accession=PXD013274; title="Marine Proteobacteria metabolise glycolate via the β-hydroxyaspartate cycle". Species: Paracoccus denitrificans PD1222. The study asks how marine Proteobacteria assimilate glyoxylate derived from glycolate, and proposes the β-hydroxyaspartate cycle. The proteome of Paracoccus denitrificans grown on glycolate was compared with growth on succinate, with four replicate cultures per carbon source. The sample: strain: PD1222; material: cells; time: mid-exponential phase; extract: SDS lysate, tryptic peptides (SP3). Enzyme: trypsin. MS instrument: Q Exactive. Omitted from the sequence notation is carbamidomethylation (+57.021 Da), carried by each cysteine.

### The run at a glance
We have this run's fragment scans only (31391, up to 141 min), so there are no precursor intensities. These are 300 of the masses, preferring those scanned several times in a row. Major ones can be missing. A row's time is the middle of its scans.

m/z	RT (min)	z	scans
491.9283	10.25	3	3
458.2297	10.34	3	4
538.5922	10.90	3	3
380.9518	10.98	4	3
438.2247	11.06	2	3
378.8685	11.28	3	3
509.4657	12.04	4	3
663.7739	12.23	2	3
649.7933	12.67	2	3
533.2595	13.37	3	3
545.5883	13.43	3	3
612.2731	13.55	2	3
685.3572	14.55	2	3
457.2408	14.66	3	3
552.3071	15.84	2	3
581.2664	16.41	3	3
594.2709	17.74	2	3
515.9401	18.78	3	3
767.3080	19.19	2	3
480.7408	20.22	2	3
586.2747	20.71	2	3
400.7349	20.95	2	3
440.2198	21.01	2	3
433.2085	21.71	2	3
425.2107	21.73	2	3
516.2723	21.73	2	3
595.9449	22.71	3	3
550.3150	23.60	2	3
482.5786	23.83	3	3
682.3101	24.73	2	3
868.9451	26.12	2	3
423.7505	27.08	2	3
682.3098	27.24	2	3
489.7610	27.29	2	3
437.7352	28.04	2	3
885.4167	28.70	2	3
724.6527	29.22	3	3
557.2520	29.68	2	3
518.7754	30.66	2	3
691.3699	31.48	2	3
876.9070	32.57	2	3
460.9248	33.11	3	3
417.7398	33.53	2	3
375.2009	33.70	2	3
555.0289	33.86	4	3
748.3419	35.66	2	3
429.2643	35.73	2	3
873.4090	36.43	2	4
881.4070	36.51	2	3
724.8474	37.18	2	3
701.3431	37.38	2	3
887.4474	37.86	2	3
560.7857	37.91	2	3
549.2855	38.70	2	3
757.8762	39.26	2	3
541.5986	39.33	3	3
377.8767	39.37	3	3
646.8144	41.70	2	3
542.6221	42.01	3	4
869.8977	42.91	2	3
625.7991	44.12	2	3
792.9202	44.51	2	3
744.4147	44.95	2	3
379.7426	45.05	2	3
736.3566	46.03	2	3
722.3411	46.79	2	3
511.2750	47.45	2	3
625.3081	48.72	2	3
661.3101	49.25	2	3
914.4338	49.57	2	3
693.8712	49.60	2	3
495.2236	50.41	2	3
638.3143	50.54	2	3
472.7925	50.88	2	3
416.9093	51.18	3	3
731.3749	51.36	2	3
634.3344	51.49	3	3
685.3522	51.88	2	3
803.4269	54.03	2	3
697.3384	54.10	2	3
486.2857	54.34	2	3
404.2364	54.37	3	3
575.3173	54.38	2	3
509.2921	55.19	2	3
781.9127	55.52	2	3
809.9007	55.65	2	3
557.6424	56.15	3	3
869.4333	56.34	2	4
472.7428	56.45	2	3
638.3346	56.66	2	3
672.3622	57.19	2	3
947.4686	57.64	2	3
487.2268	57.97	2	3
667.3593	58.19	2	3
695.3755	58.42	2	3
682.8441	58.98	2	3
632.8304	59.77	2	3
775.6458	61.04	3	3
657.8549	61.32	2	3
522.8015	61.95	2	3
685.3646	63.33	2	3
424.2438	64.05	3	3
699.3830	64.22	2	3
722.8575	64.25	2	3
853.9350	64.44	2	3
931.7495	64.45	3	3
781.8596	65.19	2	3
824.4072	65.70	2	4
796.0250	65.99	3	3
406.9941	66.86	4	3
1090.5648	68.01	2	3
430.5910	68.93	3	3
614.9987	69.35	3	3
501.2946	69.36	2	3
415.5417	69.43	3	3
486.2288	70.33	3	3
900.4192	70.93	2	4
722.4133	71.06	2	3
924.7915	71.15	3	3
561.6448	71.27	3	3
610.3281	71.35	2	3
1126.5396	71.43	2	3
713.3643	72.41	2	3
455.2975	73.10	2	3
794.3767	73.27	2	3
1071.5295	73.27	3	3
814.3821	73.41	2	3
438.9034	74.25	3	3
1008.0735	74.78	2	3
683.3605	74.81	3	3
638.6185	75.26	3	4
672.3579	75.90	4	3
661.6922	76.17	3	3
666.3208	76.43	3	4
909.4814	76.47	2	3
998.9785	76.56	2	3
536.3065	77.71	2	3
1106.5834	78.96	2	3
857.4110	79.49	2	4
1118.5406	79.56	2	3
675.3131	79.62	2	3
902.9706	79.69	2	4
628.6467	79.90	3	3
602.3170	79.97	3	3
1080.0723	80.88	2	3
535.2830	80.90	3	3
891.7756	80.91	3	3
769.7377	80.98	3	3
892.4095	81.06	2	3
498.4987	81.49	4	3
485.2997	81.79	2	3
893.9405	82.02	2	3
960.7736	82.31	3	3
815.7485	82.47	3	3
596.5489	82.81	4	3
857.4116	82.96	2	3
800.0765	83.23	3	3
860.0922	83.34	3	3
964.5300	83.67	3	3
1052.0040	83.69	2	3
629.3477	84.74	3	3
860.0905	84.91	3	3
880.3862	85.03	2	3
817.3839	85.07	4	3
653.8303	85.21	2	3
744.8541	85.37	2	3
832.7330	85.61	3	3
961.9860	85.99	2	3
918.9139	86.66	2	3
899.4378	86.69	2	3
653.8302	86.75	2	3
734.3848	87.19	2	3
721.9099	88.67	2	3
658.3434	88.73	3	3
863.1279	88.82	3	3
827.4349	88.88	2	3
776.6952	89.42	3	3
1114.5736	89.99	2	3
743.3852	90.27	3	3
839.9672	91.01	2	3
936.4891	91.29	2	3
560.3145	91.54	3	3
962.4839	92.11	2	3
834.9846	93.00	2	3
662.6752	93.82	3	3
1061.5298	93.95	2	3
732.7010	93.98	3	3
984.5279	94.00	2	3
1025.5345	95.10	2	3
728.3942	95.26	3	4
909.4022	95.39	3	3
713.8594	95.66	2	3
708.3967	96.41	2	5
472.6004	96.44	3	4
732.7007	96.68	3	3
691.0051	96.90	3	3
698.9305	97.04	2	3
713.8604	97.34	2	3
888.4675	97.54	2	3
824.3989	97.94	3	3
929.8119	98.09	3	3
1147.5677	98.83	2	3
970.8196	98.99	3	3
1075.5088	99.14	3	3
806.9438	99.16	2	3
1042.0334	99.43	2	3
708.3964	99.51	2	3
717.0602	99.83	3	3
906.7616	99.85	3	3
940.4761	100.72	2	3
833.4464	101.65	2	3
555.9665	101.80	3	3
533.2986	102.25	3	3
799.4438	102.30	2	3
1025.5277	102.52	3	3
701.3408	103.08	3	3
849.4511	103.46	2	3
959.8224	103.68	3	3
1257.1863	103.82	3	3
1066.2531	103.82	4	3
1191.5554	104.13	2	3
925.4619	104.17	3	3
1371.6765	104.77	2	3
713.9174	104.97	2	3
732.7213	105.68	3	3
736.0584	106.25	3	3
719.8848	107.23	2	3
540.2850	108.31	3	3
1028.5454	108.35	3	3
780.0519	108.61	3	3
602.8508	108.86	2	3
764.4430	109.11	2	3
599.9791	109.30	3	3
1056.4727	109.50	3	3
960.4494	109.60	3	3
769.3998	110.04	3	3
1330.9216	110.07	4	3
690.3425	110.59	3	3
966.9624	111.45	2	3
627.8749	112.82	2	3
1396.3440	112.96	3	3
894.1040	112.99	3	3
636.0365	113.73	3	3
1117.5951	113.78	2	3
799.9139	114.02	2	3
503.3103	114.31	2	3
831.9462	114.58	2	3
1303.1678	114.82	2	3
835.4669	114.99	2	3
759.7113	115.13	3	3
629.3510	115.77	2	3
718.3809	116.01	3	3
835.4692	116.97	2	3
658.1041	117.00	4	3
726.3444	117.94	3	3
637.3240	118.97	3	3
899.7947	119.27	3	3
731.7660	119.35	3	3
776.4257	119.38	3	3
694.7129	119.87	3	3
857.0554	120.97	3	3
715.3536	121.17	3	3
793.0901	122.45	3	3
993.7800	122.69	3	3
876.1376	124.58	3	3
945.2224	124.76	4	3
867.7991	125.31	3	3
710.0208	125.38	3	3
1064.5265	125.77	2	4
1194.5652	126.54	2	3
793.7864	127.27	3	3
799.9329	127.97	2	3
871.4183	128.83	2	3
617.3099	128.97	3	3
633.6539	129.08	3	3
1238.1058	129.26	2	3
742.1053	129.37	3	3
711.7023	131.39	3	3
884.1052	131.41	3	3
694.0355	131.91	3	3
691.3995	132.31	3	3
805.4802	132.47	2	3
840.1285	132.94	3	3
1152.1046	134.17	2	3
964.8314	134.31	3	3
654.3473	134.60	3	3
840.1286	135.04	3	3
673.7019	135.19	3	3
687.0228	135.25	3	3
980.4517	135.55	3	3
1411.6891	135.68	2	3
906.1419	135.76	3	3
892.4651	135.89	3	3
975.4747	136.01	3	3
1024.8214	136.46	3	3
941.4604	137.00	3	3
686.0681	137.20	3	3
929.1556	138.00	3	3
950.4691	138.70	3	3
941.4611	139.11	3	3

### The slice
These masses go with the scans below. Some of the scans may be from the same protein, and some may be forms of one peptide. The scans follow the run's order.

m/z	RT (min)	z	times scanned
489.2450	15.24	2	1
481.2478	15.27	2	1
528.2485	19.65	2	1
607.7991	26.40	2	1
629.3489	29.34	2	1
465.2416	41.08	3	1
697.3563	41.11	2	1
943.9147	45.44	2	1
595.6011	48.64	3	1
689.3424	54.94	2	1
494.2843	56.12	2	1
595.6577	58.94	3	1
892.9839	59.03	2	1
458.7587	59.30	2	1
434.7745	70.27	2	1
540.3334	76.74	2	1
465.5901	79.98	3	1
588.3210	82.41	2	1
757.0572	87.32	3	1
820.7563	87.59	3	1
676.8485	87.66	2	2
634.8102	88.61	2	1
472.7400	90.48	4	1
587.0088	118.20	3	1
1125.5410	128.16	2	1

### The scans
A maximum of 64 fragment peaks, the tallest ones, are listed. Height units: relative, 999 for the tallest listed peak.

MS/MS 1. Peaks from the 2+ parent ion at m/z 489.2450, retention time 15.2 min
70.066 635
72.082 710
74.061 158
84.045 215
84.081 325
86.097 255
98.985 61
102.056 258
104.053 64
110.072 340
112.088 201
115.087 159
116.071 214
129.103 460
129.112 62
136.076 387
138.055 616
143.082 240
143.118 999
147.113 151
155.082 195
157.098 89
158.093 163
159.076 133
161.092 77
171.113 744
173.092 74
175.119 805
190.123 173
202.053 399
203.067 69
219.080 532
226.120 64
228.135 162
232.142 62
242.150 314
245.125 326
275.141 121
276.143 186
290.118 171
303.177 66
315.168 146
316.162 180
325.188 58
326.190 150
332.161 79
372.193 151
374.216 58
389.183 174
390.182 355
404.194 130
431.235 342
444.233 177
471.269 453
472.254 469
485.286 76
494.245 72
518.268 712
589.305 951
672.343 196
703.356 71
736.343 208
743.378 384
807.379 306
Identified fragments:
175.12	y1
232.14	y2
303.18	y3
374.22	y4
431.24	y5
518.27	y6
589.31	y7
736.34	y8
807.38	y9
404.19	y9(2+)
171.11	b2
242.15	b3
389.18	b4
158.09	y1-NH3
672.34	y8-CH4SO
743.38	y9-CH4SO
372.19	y9-CH4SO(2+)
325.19	b4-CH4SO
143.12	a2
290.12	internal AM[Oxidation]A
72.08	V immonium
104.05	M immonium
112.09	R-NH3 immonium
129.11	R immonium
Interpretation: AVAM[Oxidation]ASGAAGR
Certainty: firm

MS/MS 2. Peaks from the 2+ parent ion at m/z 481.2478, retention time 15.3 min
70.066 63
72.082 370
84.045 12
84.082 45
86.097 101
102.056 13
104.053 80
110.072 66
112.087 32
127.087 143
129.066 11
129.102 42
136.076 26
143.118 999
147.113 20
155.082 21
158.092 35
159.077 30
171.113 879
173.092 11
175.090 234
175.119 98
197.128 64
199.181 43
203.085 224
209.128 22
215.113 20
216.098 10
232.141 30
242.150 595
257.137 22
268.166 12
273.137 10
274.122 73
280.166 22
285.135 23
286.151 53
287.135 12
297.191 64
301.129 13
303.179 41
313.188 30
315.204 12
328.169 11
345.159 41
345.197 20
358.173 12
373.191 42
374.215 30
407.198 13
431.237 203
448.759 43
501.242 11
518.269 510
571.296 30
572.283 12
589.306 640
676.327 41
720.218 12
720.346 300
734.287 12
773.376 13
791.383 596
Relative to scan 1, this peptide measures about 15.99 Da lighter. The peaks in common include scan 1's b3, y1, y2, y3, y4, y5, y6 and y7. Moved by the same mass: scan 1's b4 to 373.19, y8 to 720.35, y9 to 791.38.
Identified fragments:
175.12	y1
232.14	y2
303.18	y3
374.22	y4
431.24	y5
518.27	y6
589.31	y7
720.35	y8
791.38	y9
171.11	b2
242.15	b3
373.19	b4
158.09	y1-NH3
215.11	y2-NH3
286.15	y3-NH3
501.24	y6-NH3
571.30	y7-H2O
572.28	y7-NH3
773.38	y9-H2O
143.12	a2
345.20	a4
129.07	internal GA
159.08	internal AS
175.09	internal AM-CO
203.09	internal AM
216.10	internal ASG
274.12	internal AMA
287.14	internal ASGA
72.08	V immonium
104.05	M immonium
112.09	R-NH3 immonium
Interpretation: AVAMASGAAGR
Certainty: firm

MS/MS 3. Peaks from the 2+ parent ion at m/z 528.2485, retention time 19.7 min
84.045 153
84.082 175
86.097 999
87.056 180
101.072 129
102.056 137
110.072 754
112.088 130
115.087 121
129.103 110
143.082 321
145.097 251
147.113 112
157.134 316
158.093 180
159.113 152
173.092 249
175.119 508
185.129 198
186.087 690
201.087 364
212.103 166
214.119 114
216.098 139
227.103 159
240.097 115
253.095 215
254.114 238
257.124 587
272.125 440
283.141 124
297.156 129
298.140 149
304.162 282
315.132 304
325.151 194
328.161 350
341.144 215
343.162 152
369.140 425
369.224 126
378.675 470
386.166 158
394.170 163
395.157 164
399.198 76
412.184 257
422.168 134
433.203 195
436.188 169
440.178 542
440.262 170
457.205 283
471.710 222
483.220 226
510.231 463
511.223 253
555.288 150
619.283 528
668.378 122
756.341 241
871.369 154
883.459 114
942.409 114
Identified fragments:
175.12	y1
304.16	y2
433.20	y3
619.28	y4
756.34	y5
378.68	y5(2+)
871.37	y6
436.19	y6(2+)
942.41	y7
471.71	y7(2+)
185.13	b2
158.09	y1-NH3
157.13	a2
84.05	E-H2O immonium
86.10	L/I immonium
102.06	E immonium
110.07	H immonium
112.09	R-NH3 immonium
Interpretation: LADHWEER
Certainty: firm
Another precursor seems to contribute: TASQLDAPPR [z=2] - b2 173.09, y3 369.22, y4 440.26, y5 555.29, y8 883.46

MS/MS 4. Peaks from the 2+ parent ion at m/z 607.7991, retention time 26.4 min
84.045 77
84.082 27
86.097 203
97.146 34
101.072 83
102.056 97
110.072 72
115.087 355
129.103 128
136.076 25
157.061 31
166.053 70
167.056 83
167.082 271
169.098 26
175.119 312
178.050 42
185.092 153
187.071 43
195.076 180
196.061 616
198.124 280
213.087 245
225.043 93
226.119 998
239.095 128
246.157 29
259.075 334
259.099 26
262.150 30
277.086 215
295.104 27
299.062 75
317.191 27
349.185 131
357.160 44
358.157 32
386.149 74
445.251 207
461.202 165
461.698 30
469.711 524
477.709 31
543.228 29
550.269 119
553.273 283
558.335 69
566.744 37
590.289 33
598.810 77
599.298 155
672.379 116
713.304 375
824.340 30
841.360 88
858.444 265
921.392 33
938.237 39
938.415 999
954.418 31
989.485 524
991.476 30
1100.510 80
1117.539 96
Identified fragments:
175.12	y1
246.16	y2
317.19	y3
445.25	y5
558.34	y6
672.38	y7
858.44	y9
989.49	y10
1117.54	y11
226.12	b2
357.16	b3
543.23	b5
1100.51	y11-NH3
550.27	y11-H2O(2+)
198.12	a2
84.05	E-H2O immonium
86.10	L/I immonium
101.07	Q immonium
102.06	E immonium
Interpretation: PQMGENIGAAAR
Certainty: firm

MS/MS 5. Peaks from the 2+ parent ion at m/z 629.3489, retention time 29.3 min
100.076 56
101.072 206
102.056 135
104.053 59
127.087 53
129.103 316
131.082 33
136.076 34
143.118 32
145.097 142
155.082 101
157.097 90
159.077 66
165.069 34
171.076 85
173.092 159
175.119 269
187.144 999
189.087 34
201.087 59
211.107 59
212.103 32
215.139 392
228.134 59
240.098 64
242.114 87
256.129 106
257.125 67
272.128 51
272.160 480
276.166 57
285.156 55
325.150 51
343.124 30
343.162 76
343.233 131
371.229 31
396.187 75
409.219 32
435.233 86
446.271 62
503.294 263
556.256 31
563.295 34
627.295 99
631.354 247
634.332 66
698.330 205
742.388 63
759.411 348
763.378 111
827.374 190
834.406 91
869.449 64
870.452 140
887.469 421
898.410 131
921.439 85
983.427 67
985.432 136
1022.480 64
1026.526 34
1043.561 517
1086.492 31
Identified fragments:
175.12	y1
276.17	y2
446.27	y4
503.29	y5
631.35	y6
759.41	y7
887.47	y8
1043.56	y10
215.14	b2
272.16	b3
371.23	b4
869.45	b9
742.39	y7-NH3
870.45	y8-NH3
435.23	y8-H2O(2+)
1026.53	y10-NH3
187.14	a2
343.23	a4
129.10	internal GV-CO
157.10	internal GV
228.13	internal VQ
257.13	internal QQ
285.16	internal GVQ
101.07	Q immonium
Interpretation: TLGVQQQGGLTR
Certainty: firm

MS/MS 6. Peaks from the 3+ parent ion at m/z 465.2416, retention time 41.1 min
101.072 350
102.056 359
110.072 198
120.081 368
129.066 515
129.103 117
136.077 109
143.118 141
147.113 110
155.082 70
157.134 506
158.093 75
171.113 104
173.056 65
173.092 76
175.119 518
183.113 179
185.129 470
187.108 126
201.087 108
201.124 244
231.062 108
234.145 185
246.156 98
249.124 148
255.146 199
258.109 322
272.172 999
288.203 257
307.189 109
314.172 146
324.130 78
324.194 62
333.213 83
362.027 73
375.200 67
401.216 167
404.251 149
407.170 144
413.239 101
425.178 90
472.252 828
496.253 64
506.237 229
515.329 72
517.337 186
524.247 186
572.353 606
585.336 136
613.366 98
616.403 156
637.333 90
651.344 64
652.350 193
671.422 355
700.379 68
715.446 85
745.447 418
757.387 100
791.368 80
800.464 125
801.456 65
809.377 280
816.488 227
Identified fragments:
175.12	y1
272.17	y2
401.22	y3
472.25	y4
585.34	y5
757.39	y7
324.13	b3
425.18	b4
524.25	b5
637.33	b6
809.38	b8
158.09	y1-NH3
255.15	y2-NH3
407.17	b4-H2O
506.24	b5-H2O
791.37	b8-H2O
102.06	a1
496.25	a5
314.17	internal IAE
110.07	H immonium
Interpretation: EGHTVIGDIAEPR
Certainty: firm

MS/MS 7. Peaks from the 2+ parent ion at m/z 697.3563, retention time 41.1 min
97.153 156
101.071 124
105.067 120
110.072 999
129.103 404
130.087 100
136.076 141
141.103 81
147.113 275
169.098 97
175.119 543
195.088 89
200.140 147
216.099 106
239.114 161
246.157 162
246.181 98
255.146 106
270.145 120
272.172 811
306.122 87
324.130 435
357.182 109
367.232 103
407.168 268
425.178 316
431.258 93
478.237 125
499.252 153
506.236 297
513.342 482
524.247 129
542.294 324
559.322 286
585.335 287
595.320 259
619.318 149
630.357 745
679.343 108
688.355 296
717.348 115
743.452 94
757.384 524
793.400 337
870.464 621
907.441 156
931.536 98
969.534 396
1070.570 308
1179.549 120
The same neutral mass as scan 6, in a different charge state and at about the same time. Shared peaks include that scan's b3, b4, b5, y1, y2, y5 and y7.
Identified fragments:
175.12	y1
272.17	y2
585.34	y5
757.38	y7
870.46	y8
969.53	y9
324.13	b3
425.18	b4
524.25	b5
255.15	y2-NH3
595.32	y11-H2O(2+)
306.12	b3-H2O
407.17	b4-H2O
506.24	b5-H2O
619.32	b6-H2O
688.36	parent-H2O(2+)
195.09	internal GH
239.11	internal HT
110.07	H immonium
Interpretation: EGHTVIGDIAEPR
Certainty: firm

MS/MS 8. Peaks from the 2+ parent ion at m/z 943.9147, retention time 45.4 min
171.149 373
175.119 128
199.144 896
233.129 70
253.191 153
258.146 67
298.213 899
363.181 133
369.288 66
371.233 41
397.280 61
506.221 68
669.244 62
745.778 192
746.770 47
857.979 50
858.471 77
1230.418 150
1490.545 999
Identified fragments:
175.12	y1
669.24	y5
1490.55	y12
745.78	y12(2+)
199.14	b2
298.21	b3
397.28	b4
171.15	a2
369.29	a4
Interpretation: VVVVPYTNCGECSSCR
Certainty: good

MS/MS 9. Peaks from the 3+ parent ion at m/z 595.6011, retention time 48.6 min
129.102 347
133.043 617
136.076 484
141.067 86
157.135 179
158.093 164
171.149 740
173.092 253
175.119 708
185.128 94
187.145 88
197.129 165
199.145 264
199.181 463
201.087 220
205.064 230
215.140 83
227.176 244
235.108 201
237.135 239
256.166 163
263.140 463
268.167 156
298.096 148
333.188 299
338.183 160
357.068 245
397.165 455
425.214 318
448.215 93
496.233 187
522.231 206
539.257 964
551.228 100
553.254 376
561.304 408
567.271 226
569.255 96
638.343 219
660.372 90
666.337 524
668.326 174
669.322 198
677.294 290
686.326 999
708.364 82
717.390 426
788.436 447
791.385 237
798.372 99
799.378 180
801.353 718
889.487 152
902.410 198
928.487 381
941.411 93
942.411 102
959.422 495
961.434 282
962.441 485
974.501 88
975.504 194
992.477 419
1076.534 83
Identified fragments:
175.12	y1
338.18	y2
425.21	y3
539.26	y4
686.33	y5
801.35	y6
959.42	y8
397.17	b3
496.23	b4
553.25	b5
666.34	b6
158.09	y1-NH3
522.23	y4-NH3
941.41	y8-H2O
551.23	y9-H2O(2+)
638.34	a6
133.04	C(cam) immonium
136.08	Y immonium
942.41	y8-H2O 13C
Interpretation: VCHVGLCGTDFNSYR
Certainty: firm

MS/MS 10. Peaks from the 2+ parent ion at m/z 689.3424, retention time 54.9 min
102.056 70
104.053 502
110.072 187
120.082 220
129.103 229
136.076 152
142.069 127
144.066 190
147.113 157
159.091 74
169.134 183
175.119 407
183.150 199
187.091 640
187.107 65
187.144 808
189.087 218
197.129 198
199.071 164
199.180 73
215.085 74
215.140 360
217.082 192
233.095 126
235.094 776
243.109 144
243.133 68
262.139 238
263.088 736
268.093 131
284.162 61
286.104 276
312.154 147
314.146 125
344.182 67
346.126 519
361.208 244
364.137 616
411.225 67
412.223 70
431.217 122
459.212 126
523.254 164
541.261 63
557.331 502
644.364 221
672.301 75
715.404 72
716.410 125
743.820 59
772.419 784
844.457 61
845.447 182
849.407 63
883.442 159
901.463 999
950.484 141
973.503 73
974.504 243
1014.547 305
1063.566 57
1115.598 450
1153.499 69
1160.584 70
Identified fragments:
147.11	y1
262.14	y2
361.21	y3
557.33	y5
644.36	y6
715.40	y7
772.42	y8
901.46	y9
1014.55	y10
1115.60	y11
263.09	b2
364.14	b3
129.10	y1-H2O
344.18	y3-NH3
346.13	b3-H2O
459.21	b4-H2O
235.09	a2
169.13	internal PV-CO
187.14	internal TI-CO
197.13	internal PV
215.09	internal MT-H2O
215.14	internal TI
233.10	internal MT
243.13	internal IE
284.16	internal SPV
411.23	internal PVVD
102.06	E immonium
104.05	M immonium
Interpretation: MMTIEGASPVVDK
Certainty: firm

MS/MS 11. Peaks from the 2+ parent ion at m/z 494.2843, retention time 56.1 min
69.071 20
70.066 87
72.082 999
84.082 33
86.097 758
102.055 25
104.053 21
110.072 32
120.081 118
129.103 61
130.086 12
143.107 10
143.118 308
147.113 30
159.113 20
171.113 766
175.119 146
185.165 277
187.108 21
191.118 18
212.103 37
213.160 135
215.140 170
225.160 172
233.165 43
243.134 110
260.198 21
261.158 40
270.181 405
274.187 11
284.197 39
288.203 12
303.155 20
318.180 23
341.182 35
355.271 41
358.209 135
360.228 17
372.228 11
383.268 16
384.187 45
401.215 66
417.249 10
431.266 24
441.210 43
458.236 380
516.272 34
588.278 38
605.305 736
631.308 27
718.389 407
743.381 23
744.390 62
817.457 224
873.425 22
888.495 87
Identified fragments:
175.12	y1
401.22	y3
458.24	y4
605.31	y5
303.16	y5(2+)
718.39	y6
817.46	y7
888.50	y8
171.11	b2
270.18	b3
383.27	b4
384.19	y3-NH3
441.21	y4-NH3
588.28	y5-NH3
143.12	a2
355.27	a4
185.17	internal VI-CO
213.16	internal VI
233.17	internal IF-CO
261.16	internal IF
284.20	internal AVI
318.18	internal IFG
360.23	internal VIF
417.25	internal VIFG
431.27	internal AVIF
70.07	P immonium
72.08	V immonium
86.10	L/I immonium
102.06	E immonium
120.08	F immonium
Interpretation: VAVIFGPER
Certainty: firm

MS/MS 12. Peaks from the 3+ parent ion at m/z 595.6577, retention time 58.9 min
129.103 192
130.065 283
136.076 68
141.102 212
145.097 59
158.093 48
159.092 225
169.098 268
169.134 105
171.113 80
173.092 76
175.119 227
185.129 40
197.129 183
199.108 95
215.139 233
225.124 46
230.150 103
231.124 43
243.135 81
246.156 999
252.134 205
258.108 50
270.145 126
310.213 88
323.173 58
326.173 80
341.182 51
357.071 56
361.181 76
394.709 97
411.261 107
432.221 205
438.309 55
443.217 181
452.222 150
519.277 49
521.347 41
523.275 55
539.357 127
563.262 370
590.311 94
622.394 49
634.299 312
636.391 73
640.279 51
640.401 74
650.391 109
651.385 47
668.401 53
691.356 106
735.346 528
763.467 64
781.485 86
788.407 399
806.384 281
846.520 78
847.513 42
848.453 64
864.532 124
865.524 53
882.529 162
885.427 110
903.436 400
Identified fragments:
175.12	y1
246.16	y2
361.18	y3
432.22	y4
563.26	y5
634.30	y6
735.35	y7
806.38	y8
903.44	y9
452.22	y9(2+)
243.14	b2
668.40	b6
781.49	b7
882.53	b8
158.09	y1-NH3
885.43	y9-H2O
443.22	y9-H2O(2+)
225.12	b2-H2O
326.17	b3-H2O
650.39	b6-H2O
763.47	b7-H2O
215.14	a2
640.40	a6
141.10	internal PA-CO
145.10	internal AT-CO
169.10	internal PA
169.13	internal PV-CO
171.11	internal TP-CO
173.09	internal AT
197.13	internal PV
199.11	internal TP
230.15	internal TK
252.13	internal TPA-H2O
258.11	internal ADA
270.15	internal TPA
310.21	internal PVL
341.18	internal PATA
411.26	internal PVLT
438.31	internal KPVL
Interpretation: ELTKPVLTPATAMADAR
Certainty: firm

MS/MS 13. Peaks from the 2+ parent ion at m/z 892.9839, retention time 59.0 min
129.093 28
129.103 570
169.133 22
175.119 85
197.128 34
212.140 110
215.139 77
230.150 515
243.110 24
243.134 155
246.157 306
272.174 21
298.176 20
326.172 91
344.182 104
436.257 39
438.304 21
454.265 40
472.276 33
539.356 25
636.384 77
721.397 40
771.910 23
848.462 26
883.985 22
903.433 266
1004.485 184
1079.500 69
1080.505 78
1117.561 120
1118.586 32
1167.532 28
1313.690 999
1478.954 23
The same neutral mass as scan 12, in a different charge state and at about the same time. Shared peaks include scan 12's b2, y1, y2 and y9.
Identified fragments:
175.12	y1
246.16	y2
903.43	y9
1004.49	y10
1117.56	y11
1313.69	y13
721.40	y14(2+)
243.13	b2
344.18	b3
472.28	b4
326.17	b3-H2O
454.27	b4-H2O
215.14	a2
883.99	parent-H2O(2+)
169.13	internal PV-CO
197.13	internal PV
212.14	internal TK-H2O
230.15	internal TK
Interpretation: ELTKPVLTPATAMADAR
Certainty: firm

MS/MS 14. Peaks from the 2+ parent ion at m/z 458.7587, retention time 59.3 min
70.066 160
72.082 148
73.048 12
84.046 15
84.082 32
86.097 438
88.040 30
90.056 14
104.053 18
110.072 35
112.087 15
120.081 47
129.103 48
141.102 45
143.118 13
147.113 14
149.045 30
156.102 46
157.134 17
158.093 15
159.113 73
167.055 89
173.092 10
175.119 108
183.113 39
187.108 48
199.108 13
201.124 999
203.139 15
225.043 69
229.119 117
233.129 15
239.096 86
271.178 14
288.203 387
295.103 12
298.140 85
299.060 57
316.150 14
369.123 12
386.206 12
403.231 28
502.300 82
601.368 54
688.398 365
Identified fragments:
175.12	y1
288.20	y2
403.23	y3
502.30	y4
601.37	y5
688.40	y6
229.12	b2
316.15	b3
158.09	y1-NH3
271.18	y2-NH3
386.21	y3-NH3
298.14	b3-H2O
88.04	a1
201.12	a2
159.11	internal SV-CO
187.11	internal SV
72.08	V immonium
86.10	L/I immonium
112.09	R-NH3 immonium
Interpretation: DISVVDLR
Certainty: firm

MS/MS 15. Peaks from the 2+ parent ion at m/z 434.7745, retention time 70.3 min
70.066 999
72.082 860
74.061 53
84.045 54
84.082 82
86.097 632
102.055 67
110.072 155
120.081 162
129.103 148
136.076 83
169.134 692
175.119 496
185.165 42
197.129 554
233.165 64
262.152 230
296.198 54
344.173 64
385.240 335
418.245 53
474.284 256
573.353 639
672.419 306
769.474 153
Identified fragments:
175.12	y1
474.28	y3
573.35	y4
672.42	y5
769.47	y6
385.24	y6(2+)
197.13	b2
296.20	b3
344.17	y2-NH3
169.13	a2
70.07	P immonium
72.08	V immonium
86.10	L/I immonium
Interpretation: VPVVLWR
Certainty: firm

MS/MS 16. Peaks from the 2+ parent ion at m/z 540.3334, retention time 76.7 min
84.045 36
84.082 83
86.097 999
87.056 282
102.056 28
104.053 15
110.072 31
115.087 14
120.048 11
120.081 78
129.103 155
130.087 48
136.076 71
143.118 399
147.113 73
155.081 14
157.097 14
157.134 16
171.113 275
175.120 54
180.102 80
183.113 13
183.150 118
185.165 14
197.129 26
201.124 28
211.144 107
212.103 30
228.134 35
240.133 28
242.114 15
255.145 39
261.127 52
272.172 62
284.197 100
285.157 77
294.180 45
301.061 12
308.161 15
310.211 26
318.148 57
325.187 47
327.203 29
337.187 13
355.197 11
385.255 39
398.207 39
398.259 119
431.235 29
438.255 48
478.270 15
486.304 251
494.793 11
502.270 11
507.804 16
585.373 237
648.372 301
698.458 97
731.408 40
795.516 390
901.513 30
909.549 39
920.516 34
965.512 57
Identified fragments:
175.12	y1
272.17	y2
385.26	y3
486.30	y4
585.37	y5
698.46	y6
795.52	y7
398.26	y7(2+)
909.55	y8
171.11	b2
285.16	b3
255.15	y2-NH3
478.27	b5-NH3
143.12	a2
183.11	internal VT-H2O
183.15	internal PL-CO
201.12	internal VT
211.14	internal PL
212.10	internal NP
228.13	internal LN
310.21	internal PLV
325.19	internal LNP
86.10	L/I immonium
87.06	N immonium
Interpretation: GLNPLVTLPR
Certainty: firm
Another precursor seems to contribute: IGIM[Oxidation]PGSIFK [z=2] - y1 147.11, b3 284.20, y2 294.18, b4 431.24, y6 648.37, y9 965.51

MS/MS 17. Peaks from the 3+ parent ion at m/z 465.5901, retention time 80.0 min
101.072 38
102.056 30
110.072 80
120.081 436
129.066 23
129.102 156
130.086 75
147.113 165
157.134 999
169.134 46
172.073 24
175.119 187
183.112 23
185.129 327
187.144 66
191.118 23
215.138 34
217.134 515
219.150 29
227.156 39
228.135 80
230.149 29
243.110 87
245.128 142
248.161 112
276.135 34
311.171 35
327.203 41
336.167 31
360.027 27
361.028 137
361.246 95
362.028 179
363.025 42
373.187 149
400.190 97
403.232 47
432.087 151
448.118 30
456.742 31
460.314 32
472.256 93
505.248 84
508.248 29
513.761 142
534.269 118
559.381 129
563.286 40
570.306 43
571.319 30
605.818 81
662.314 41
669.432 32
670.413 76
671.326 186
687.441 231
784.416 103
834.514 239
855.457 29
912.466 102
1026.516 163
Identified fragments:
175.12	y1
403.23	y3
534.27	y4
671.33	y5
336.17	y5(2+)
784.42	y6
855.46	y7
912.47	y8
456.74	y8(2+)
1026.52	y9
513.76	y9(2+)
570.31	y10(2+)
605.82	y11(2+)
185.13	b2
505.25	y9-NH3(2+)
157.13	a2
243.11	internal NGA
110.07	H immonium
Interpretation: AIALNGALHMLDR
Certainty: firm

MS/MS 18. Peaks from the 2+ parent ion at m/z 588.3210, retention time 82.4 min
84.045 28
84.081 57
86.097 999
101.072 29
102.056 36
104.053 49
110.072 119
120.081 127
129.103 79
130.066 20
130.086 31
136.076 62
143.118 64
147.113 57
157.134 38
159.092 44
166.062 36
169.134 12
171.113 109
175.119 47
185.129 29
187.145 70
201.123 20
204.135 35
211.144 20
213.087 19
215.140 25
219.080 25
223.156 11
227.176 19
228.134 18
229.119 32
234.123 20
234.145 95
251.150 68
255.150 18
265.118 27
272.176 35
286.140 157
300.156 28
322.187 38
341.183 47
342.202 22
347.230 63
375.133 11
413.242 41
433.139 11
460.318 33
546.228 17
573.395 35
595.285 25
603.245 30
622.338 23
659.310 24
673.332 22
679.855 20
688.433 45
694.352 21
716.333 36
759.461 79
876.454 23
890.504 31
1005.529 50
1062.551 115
Identified fragments:
147.11	y1
234.15	y2
347.23	y3
460.32	y4
573.40	y5
759.46	y7
890.50	y8
1005.53	y9
1062.55	y10
171.11	b2
286.14	b3
603.25	b6
716.33	b7
129.10	y1-H2O
130.09	y1-NH3
143.12	a2
201.12	internal IS
227.18	internal LL
229.12	internal DL
300.16	internal ADL
342.20	internal DLL
375.13	internal GDMA
413.24	internal ADLL
433.14	internal DMAD
84.08	K-NH3 immonium
86.10	L/I immonium
104.05	M immonium
Interpretation: IGDMADLLISK
Certainty: firm

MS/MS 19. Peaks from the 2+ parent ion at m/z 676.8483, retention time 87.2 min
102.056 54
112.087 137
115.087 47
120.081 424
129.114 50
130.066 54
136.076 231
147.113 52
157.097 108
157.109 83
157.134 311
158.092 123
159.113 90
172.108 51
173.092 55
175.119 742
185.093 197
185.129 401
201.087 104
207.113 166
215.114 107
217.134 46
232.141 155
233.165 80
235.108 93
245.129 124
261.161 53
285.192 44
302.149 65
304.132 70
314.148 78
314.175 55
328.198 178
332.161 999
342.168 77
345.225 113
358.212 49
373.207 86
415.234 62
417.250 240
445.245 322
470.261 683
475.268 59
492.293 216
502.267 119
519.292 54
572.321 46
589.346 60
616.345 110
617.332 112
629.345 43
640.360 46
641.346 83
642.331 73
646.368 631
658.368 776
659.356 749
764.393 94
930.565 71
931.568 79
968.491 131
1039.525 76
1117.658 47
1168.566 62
Identified fragments:
147.11	y1
373.21	y3
470.26	y4
617.33	y5
764.39	y6
968.49	y8
1039.53	y9
1168.57	y10
185.13	b2
314.18	b3
157.13	a2
102.06	E immonium
120.08	F immonium
Interpretation: LAEAGFFFPPEK
Certainty: firm

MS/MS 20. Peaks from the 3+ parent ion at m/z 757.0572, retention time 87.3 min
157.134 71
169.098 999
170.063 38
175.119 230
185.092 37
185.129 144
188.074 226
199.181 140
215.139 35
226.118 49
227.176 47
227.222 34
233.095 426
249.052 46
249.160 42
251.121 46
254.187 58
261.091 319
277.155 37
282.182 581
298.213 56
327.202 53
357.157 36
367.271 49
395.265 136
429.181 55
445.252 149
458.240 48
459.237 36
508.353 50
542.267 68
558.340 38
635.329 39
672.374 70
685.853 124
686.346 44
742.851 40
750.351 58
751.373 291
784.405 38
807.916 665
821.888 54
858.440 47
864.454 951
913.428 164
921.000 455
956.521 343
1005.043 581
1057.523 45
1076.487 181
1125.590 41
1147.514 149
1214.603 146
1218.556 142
Against scan 4, the neutral mass is about 1054.57 Da heavier. Shared peaks include that scan's y1, y5, y6, y7 and y9.
Identified fragments:
175.12	y1
445.25	y5
558.34	y6
672.37	y7
858.44	y9
1214.60	y12
685.85	y13(2+)
751.37	y14(2+)
807.92	y15(2+)
864.45	y16(2+)
921.00	y17(2+)
956.52	y18(2+)
1005.04	y19(2+)
261.09	b2
429.18	b4
542.27	b5
233.10	a2
157.13	internal AI-CO
169.10	internal PA
185.13	internal AI
199.18	internal II-CO
226.12	internal PQ
227.18	internal II
282.18	internal PAI
298.21	internal AII
357.16	internal PQM
395.27	internal PAII
508.35	internal PAIIL
Interpretation: MEPAIILMRPQMGENIGAAAR
Certainty: firm

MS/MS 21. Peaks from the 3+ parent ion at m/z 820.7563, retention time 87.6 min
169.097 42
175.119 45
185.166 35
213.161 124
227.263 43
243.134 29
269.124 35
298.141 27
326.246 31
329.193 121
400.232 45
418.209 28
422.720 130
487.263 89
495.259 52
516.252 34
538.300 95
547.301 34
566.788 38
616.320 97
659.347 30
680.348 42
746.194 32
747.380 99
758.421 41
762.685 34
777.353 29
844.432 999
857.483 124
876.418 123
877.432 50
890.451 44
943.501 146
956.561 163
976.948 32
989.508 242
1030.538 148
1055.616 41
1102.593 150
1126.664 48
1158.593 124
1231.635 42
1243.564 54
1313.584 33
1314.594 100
Identified fragments:
175.12	y1
329.19	y3
400.23	y4
547.30	y5
844.43	y8
422.72	y8(2+)
943.50	y9
1030.54	y10
1158.59	y12
747.38	b8
876.42	b9
989.51	b10
495.26	b10(2+)
1102.59	b11
1231.64	b12
616.32	b12(2+)
680.35	b14(2+)
169.10	internal PA
243.13	internal EI
298.14	internal PAE
Interpretation: VPGHEIGGEIIEAGASVPAEFAPGR
Certainty: firm

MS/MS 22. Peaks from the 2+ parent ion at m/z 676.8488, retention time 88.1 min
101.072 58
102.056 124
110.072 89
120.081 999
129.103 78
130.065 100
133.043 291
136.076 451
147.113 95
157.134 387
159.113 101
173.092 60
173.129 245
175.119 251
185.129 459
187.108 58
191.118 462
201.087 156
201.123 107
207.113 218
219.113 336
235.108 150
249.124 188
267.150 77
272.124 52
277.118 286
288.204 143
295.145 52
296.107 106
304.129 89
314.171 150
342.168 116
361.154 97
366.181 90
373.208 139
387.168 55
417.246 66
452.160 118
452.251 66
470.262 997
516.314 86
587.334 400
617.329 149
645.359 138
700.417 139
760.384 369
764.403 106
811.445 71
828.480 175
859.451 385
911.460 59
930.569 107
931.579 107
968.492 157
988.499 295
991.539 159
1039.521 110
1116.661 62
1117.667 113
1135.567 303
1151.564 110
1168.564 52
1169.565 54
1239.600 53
The same precursor as scan 19. The peaks in common include that scan's y1, y3, y4, y5, y6, y8, y9 and y10.
Identified fragments:
147.11	y1
373.21	y3
470.26	y4
617.33	y5
764.40	y6
911.46	y7
968.49	y8
1039.52	y9
1168.56	y10
1239.60	y11
185.13	b2
314.17	b3
129.10	y1-H2O
452.25	y4-H2O
157.13	a2
272.12	internal AEA
102.06	E immonium
120.08	F immonium
1169.57	y10 13C
Interpretation: LAEAGFFFPPEK
Certainty: firm
Another precursor seems to contribute: AFFEVDEVELR [z=2] - y1 175.12, b2 219.11, y2 288.20, b3 366.18, y3 417.25, y4 516.31, y5 645.36, y6 760.38, y7 859.45, y8 988.50, y9 1135.57

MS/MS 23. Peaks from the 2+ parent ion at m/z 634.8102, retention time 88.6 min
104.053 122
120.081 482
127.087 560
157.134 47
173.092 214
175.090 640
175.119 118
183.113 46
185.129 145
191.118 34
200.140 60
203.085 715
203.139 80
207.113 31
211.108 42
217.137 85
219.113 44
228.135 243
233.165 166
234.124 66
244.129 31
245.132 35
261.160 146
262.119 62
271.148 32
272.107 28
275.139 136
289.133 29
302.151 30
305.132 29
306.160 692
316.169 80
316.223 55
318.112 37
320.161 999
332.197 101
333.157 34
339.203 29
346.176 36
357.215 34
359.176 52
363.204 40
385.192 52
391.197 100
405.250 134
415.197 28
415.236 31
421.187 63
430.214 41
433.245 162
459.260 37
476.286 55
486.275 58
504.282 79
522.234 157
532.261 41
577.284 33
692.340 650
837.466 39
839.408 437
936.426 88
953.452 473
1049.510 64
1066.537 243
Identified fragments:
175.12	y1
306.16	y2
421.19	y3
522.23	y4
692.34	y6
839.41	y7
953.45	y8
1066.54	y9
203.09	b2
316.17	b3
430.21	b4
577.28	b5
289.13	y2-NH3
936.43	y8-NH3
1049.51	y9-NH3
175.09	a2
200.14	internal LN-CO
217.14	internal ML-CO
228.14	internal LN
234.12	internal NF-CO
245.13	internal ML
262.12	internal NF
359.18	internal MLN
104.05	M immonium
120.08	F immonium
Interpretation: AMLNFGLTDMR
Certainty: firm

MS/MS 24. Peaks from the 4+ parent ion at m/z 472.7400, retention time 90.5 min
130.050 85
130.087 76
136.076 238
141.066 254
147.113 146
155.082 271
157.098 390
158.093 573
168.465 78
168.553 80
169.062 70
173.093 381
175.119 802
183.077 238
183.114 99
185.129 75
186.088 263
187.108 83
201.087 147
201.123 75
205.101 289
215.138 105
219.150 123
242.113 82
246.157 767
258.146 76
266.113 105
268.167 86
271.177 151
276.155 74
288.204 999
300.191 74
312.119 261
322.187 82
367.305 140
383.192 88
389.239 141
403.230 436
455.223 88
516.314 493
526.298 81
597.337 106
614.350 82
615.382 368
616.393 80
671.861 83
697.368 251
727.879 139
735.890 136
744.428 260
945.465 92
Identified fragments:
147.11	y1
276.16	y2
389.24	y3
526.30	y4
597.34	y5
614.35	y10(2+)
671.86	y11(2+)
735.89	y12(2+)
186.09	b2
130.09	y1-NH3
258.15	y2-H2O
169.06	b2-NH3
158.09	a2
Interpretation: NATMQDFRDVIAHLEK
Certainty: firm

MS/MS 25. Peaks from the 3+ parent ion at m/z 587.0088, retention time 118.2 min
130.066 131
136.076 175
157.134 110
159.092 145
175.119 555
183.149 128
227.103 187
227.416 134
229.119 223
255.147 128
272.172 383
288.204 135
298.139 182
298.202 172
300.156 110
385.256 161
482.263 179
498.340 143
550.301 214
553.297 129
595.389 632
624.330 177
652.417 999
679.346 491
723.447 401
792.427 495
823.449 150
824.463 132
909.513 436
Identified fragments:
175.12	y1
272.17	y2
385.26	y3
498.34	y4
595.39	y5
298.20	y5(2+)
652.42	y6
723.45	y7
909.51	y9
553.30	b6
624.33	b7
255.15	y2-NH3
227.10	internal PE
229.12	internal ID
298.14	internal APE
300.16	internal IDA
482.26	internal PEALA
Interpretation: AAPEALALIDAAGPILPR
Certainty: firm

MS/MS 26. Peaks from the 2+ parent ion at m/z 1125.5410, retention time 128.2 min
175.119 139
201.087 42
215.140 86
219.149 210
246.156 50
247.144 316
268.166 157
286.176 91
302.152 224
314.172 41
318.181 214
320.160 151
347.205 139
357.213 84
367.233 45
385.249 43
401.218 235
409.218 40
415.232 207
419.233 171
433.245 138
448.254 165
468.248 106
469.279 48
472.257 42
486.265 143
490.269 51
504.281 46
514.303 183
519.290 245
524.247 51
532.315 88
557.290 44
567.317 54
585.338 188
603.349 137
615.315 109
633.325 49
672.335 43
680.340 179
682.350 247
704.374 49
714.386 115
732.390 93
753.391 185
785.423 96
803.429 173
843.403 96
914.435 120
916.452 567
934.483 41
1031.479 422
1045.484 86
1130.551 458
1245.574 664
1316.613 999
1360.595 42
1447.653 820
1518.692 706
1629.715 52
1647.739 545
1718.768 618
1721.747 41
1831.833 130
Identified fragments:
175.12	y1
246.16	y2
347.21	y3
448.25	y4
519.29	y5
682.35	y6
753.39	y7
916.45	y8
1031.48	y9
1130.55	y10
1245.57	y11
1316.61	y12
1447.65	y13
1518.69	y14
1647.74	y15
1718.77	y16
247.14	b2
318.18	b3
419.23	b4
532.32	b5
603.35	b6
732.39	b7
803.43	b8
1629.72	y15-H2O
401.22	b4-H2O
514.30	b5-H2O
585.34	b6-H2O
714.39	b7-H2O
785.42	b8-H2O
219.15	a2
201.09	internal AE
215.14	internal TL
268.17	internal ATL-H2O
286.18	internal ATL
302.15	internal FAT-H2O
314.17	internal LAE
320.16	internal FAT
357.21	internal ATLA
433.25	internal FATL
Interpretation: VFATLAEAMADVDYAYATTAR
Certainty: firm

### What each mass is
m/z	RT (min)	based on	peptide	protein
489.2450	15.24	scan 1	AVAM[Oxidation]ASGAAGR	trmJ
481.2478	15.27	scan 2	AVAMASGAAGR	trmJ
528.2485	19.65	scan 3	LADHWEER	trmJ
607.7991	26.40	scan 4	PQMGENIGAAAR	trmJ
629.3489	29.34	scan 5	TLGVQQQGGLTR	Alcohol dehydrogenase, zinc-binding domain protein (A1BBU7)
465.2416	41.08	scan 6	EGHTVIGDIAEPR	Alcohol dehydrogenase, zinc-binding domain protein (A1BBU7)
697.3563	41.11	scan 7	EGHTVIGDIAEPR	Alcohol dehydrogenase, zinc-binding domain protein (A1BBU7)
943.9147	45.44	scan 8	VVVVPYTNCGECSSCR	Alcohol dehydrogenase, zinc-binding domain protein (A1BBU7)
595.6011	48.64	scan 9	VCHVGLCGTDFNSYR	Alcohol dehydrogenase, zinc-binding domain protein (A1BBU7)
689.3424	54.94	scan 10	MMTIEGASPVVDK	ftsQ
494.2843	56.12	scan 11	VAVIFGPER	trmJ
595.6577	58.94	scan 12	ELTKPVLTPATAMADAR	trmJ
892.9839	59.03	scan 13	ELTKPVLTPATAMADAR	trmJ
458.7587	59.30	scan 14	DISVVDLR	ftsQ
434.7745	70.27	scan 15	VPVVLWR	ftsQ
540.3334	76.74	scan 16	GLNPLVTLPR	Alcohol dehydrogenase, zinc-binding domain protein (A1BBU7)
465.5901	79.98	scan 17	AIALNGALHMLDR	ftsQ
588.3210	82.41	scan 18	IGDMADLLISK	Alcohol dehydrogenase, zinc-binding domain protein (A1BBU7)
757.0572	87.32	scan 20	MEPAIILMRPQMGENIGAAAR	trmJ
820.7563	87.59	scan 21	VPGHEIGGEIIEAGASVPAEFAPGR	Alcohol dehydrogenase, zinc-binding domain protein (A1BBU7)
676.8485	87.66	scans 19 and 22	LAEAGFFFPPEK	trmJ
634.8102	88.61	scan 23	AMLNFGLTDMR	trmJ
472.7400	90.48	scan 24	NATMQDFRDVIAHLEK	Alcohol dehydrogenase, zinc-binding domain protein (A1BBU7)
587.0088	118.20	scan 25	AAPEALALIDAAGPILPR	ftsQ
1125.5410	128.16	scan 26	VFATLAEAMADVDYAYATTAR	trmJ

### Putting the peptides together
- Scans 1, 2, 3, 4, 11, 12, 13, 19, 20, 22, 23 and 26: 9 peptides of tRNA (cytidine/uridine-2'-O-)-methyltransferase TrmJ (trmJ, A1B8C1). These scans cover residues 5-36, 49-59, 66-86, 89-105, 114-122 and 191-210 of its 246 residues.
- Scans 5, 6, 7, 8, 9, 16, 18, 21 and 24: 8 peptides of Alcohol dehydrogenase, zinc-binding domain protein (Pden_4931, A1BBU7). These scans cover residues 9-21, 31-80, 82-97, 109-120 and 284-310 of its 337 residues.
- Scans 10, 14, 15, 17 and 25: 5 peptides of Cell division protein FtsQ (ftsQ, A1BAK9). These scans cover residues 108-120, 173-179, 217-234 and 270-290 of its 340 residues.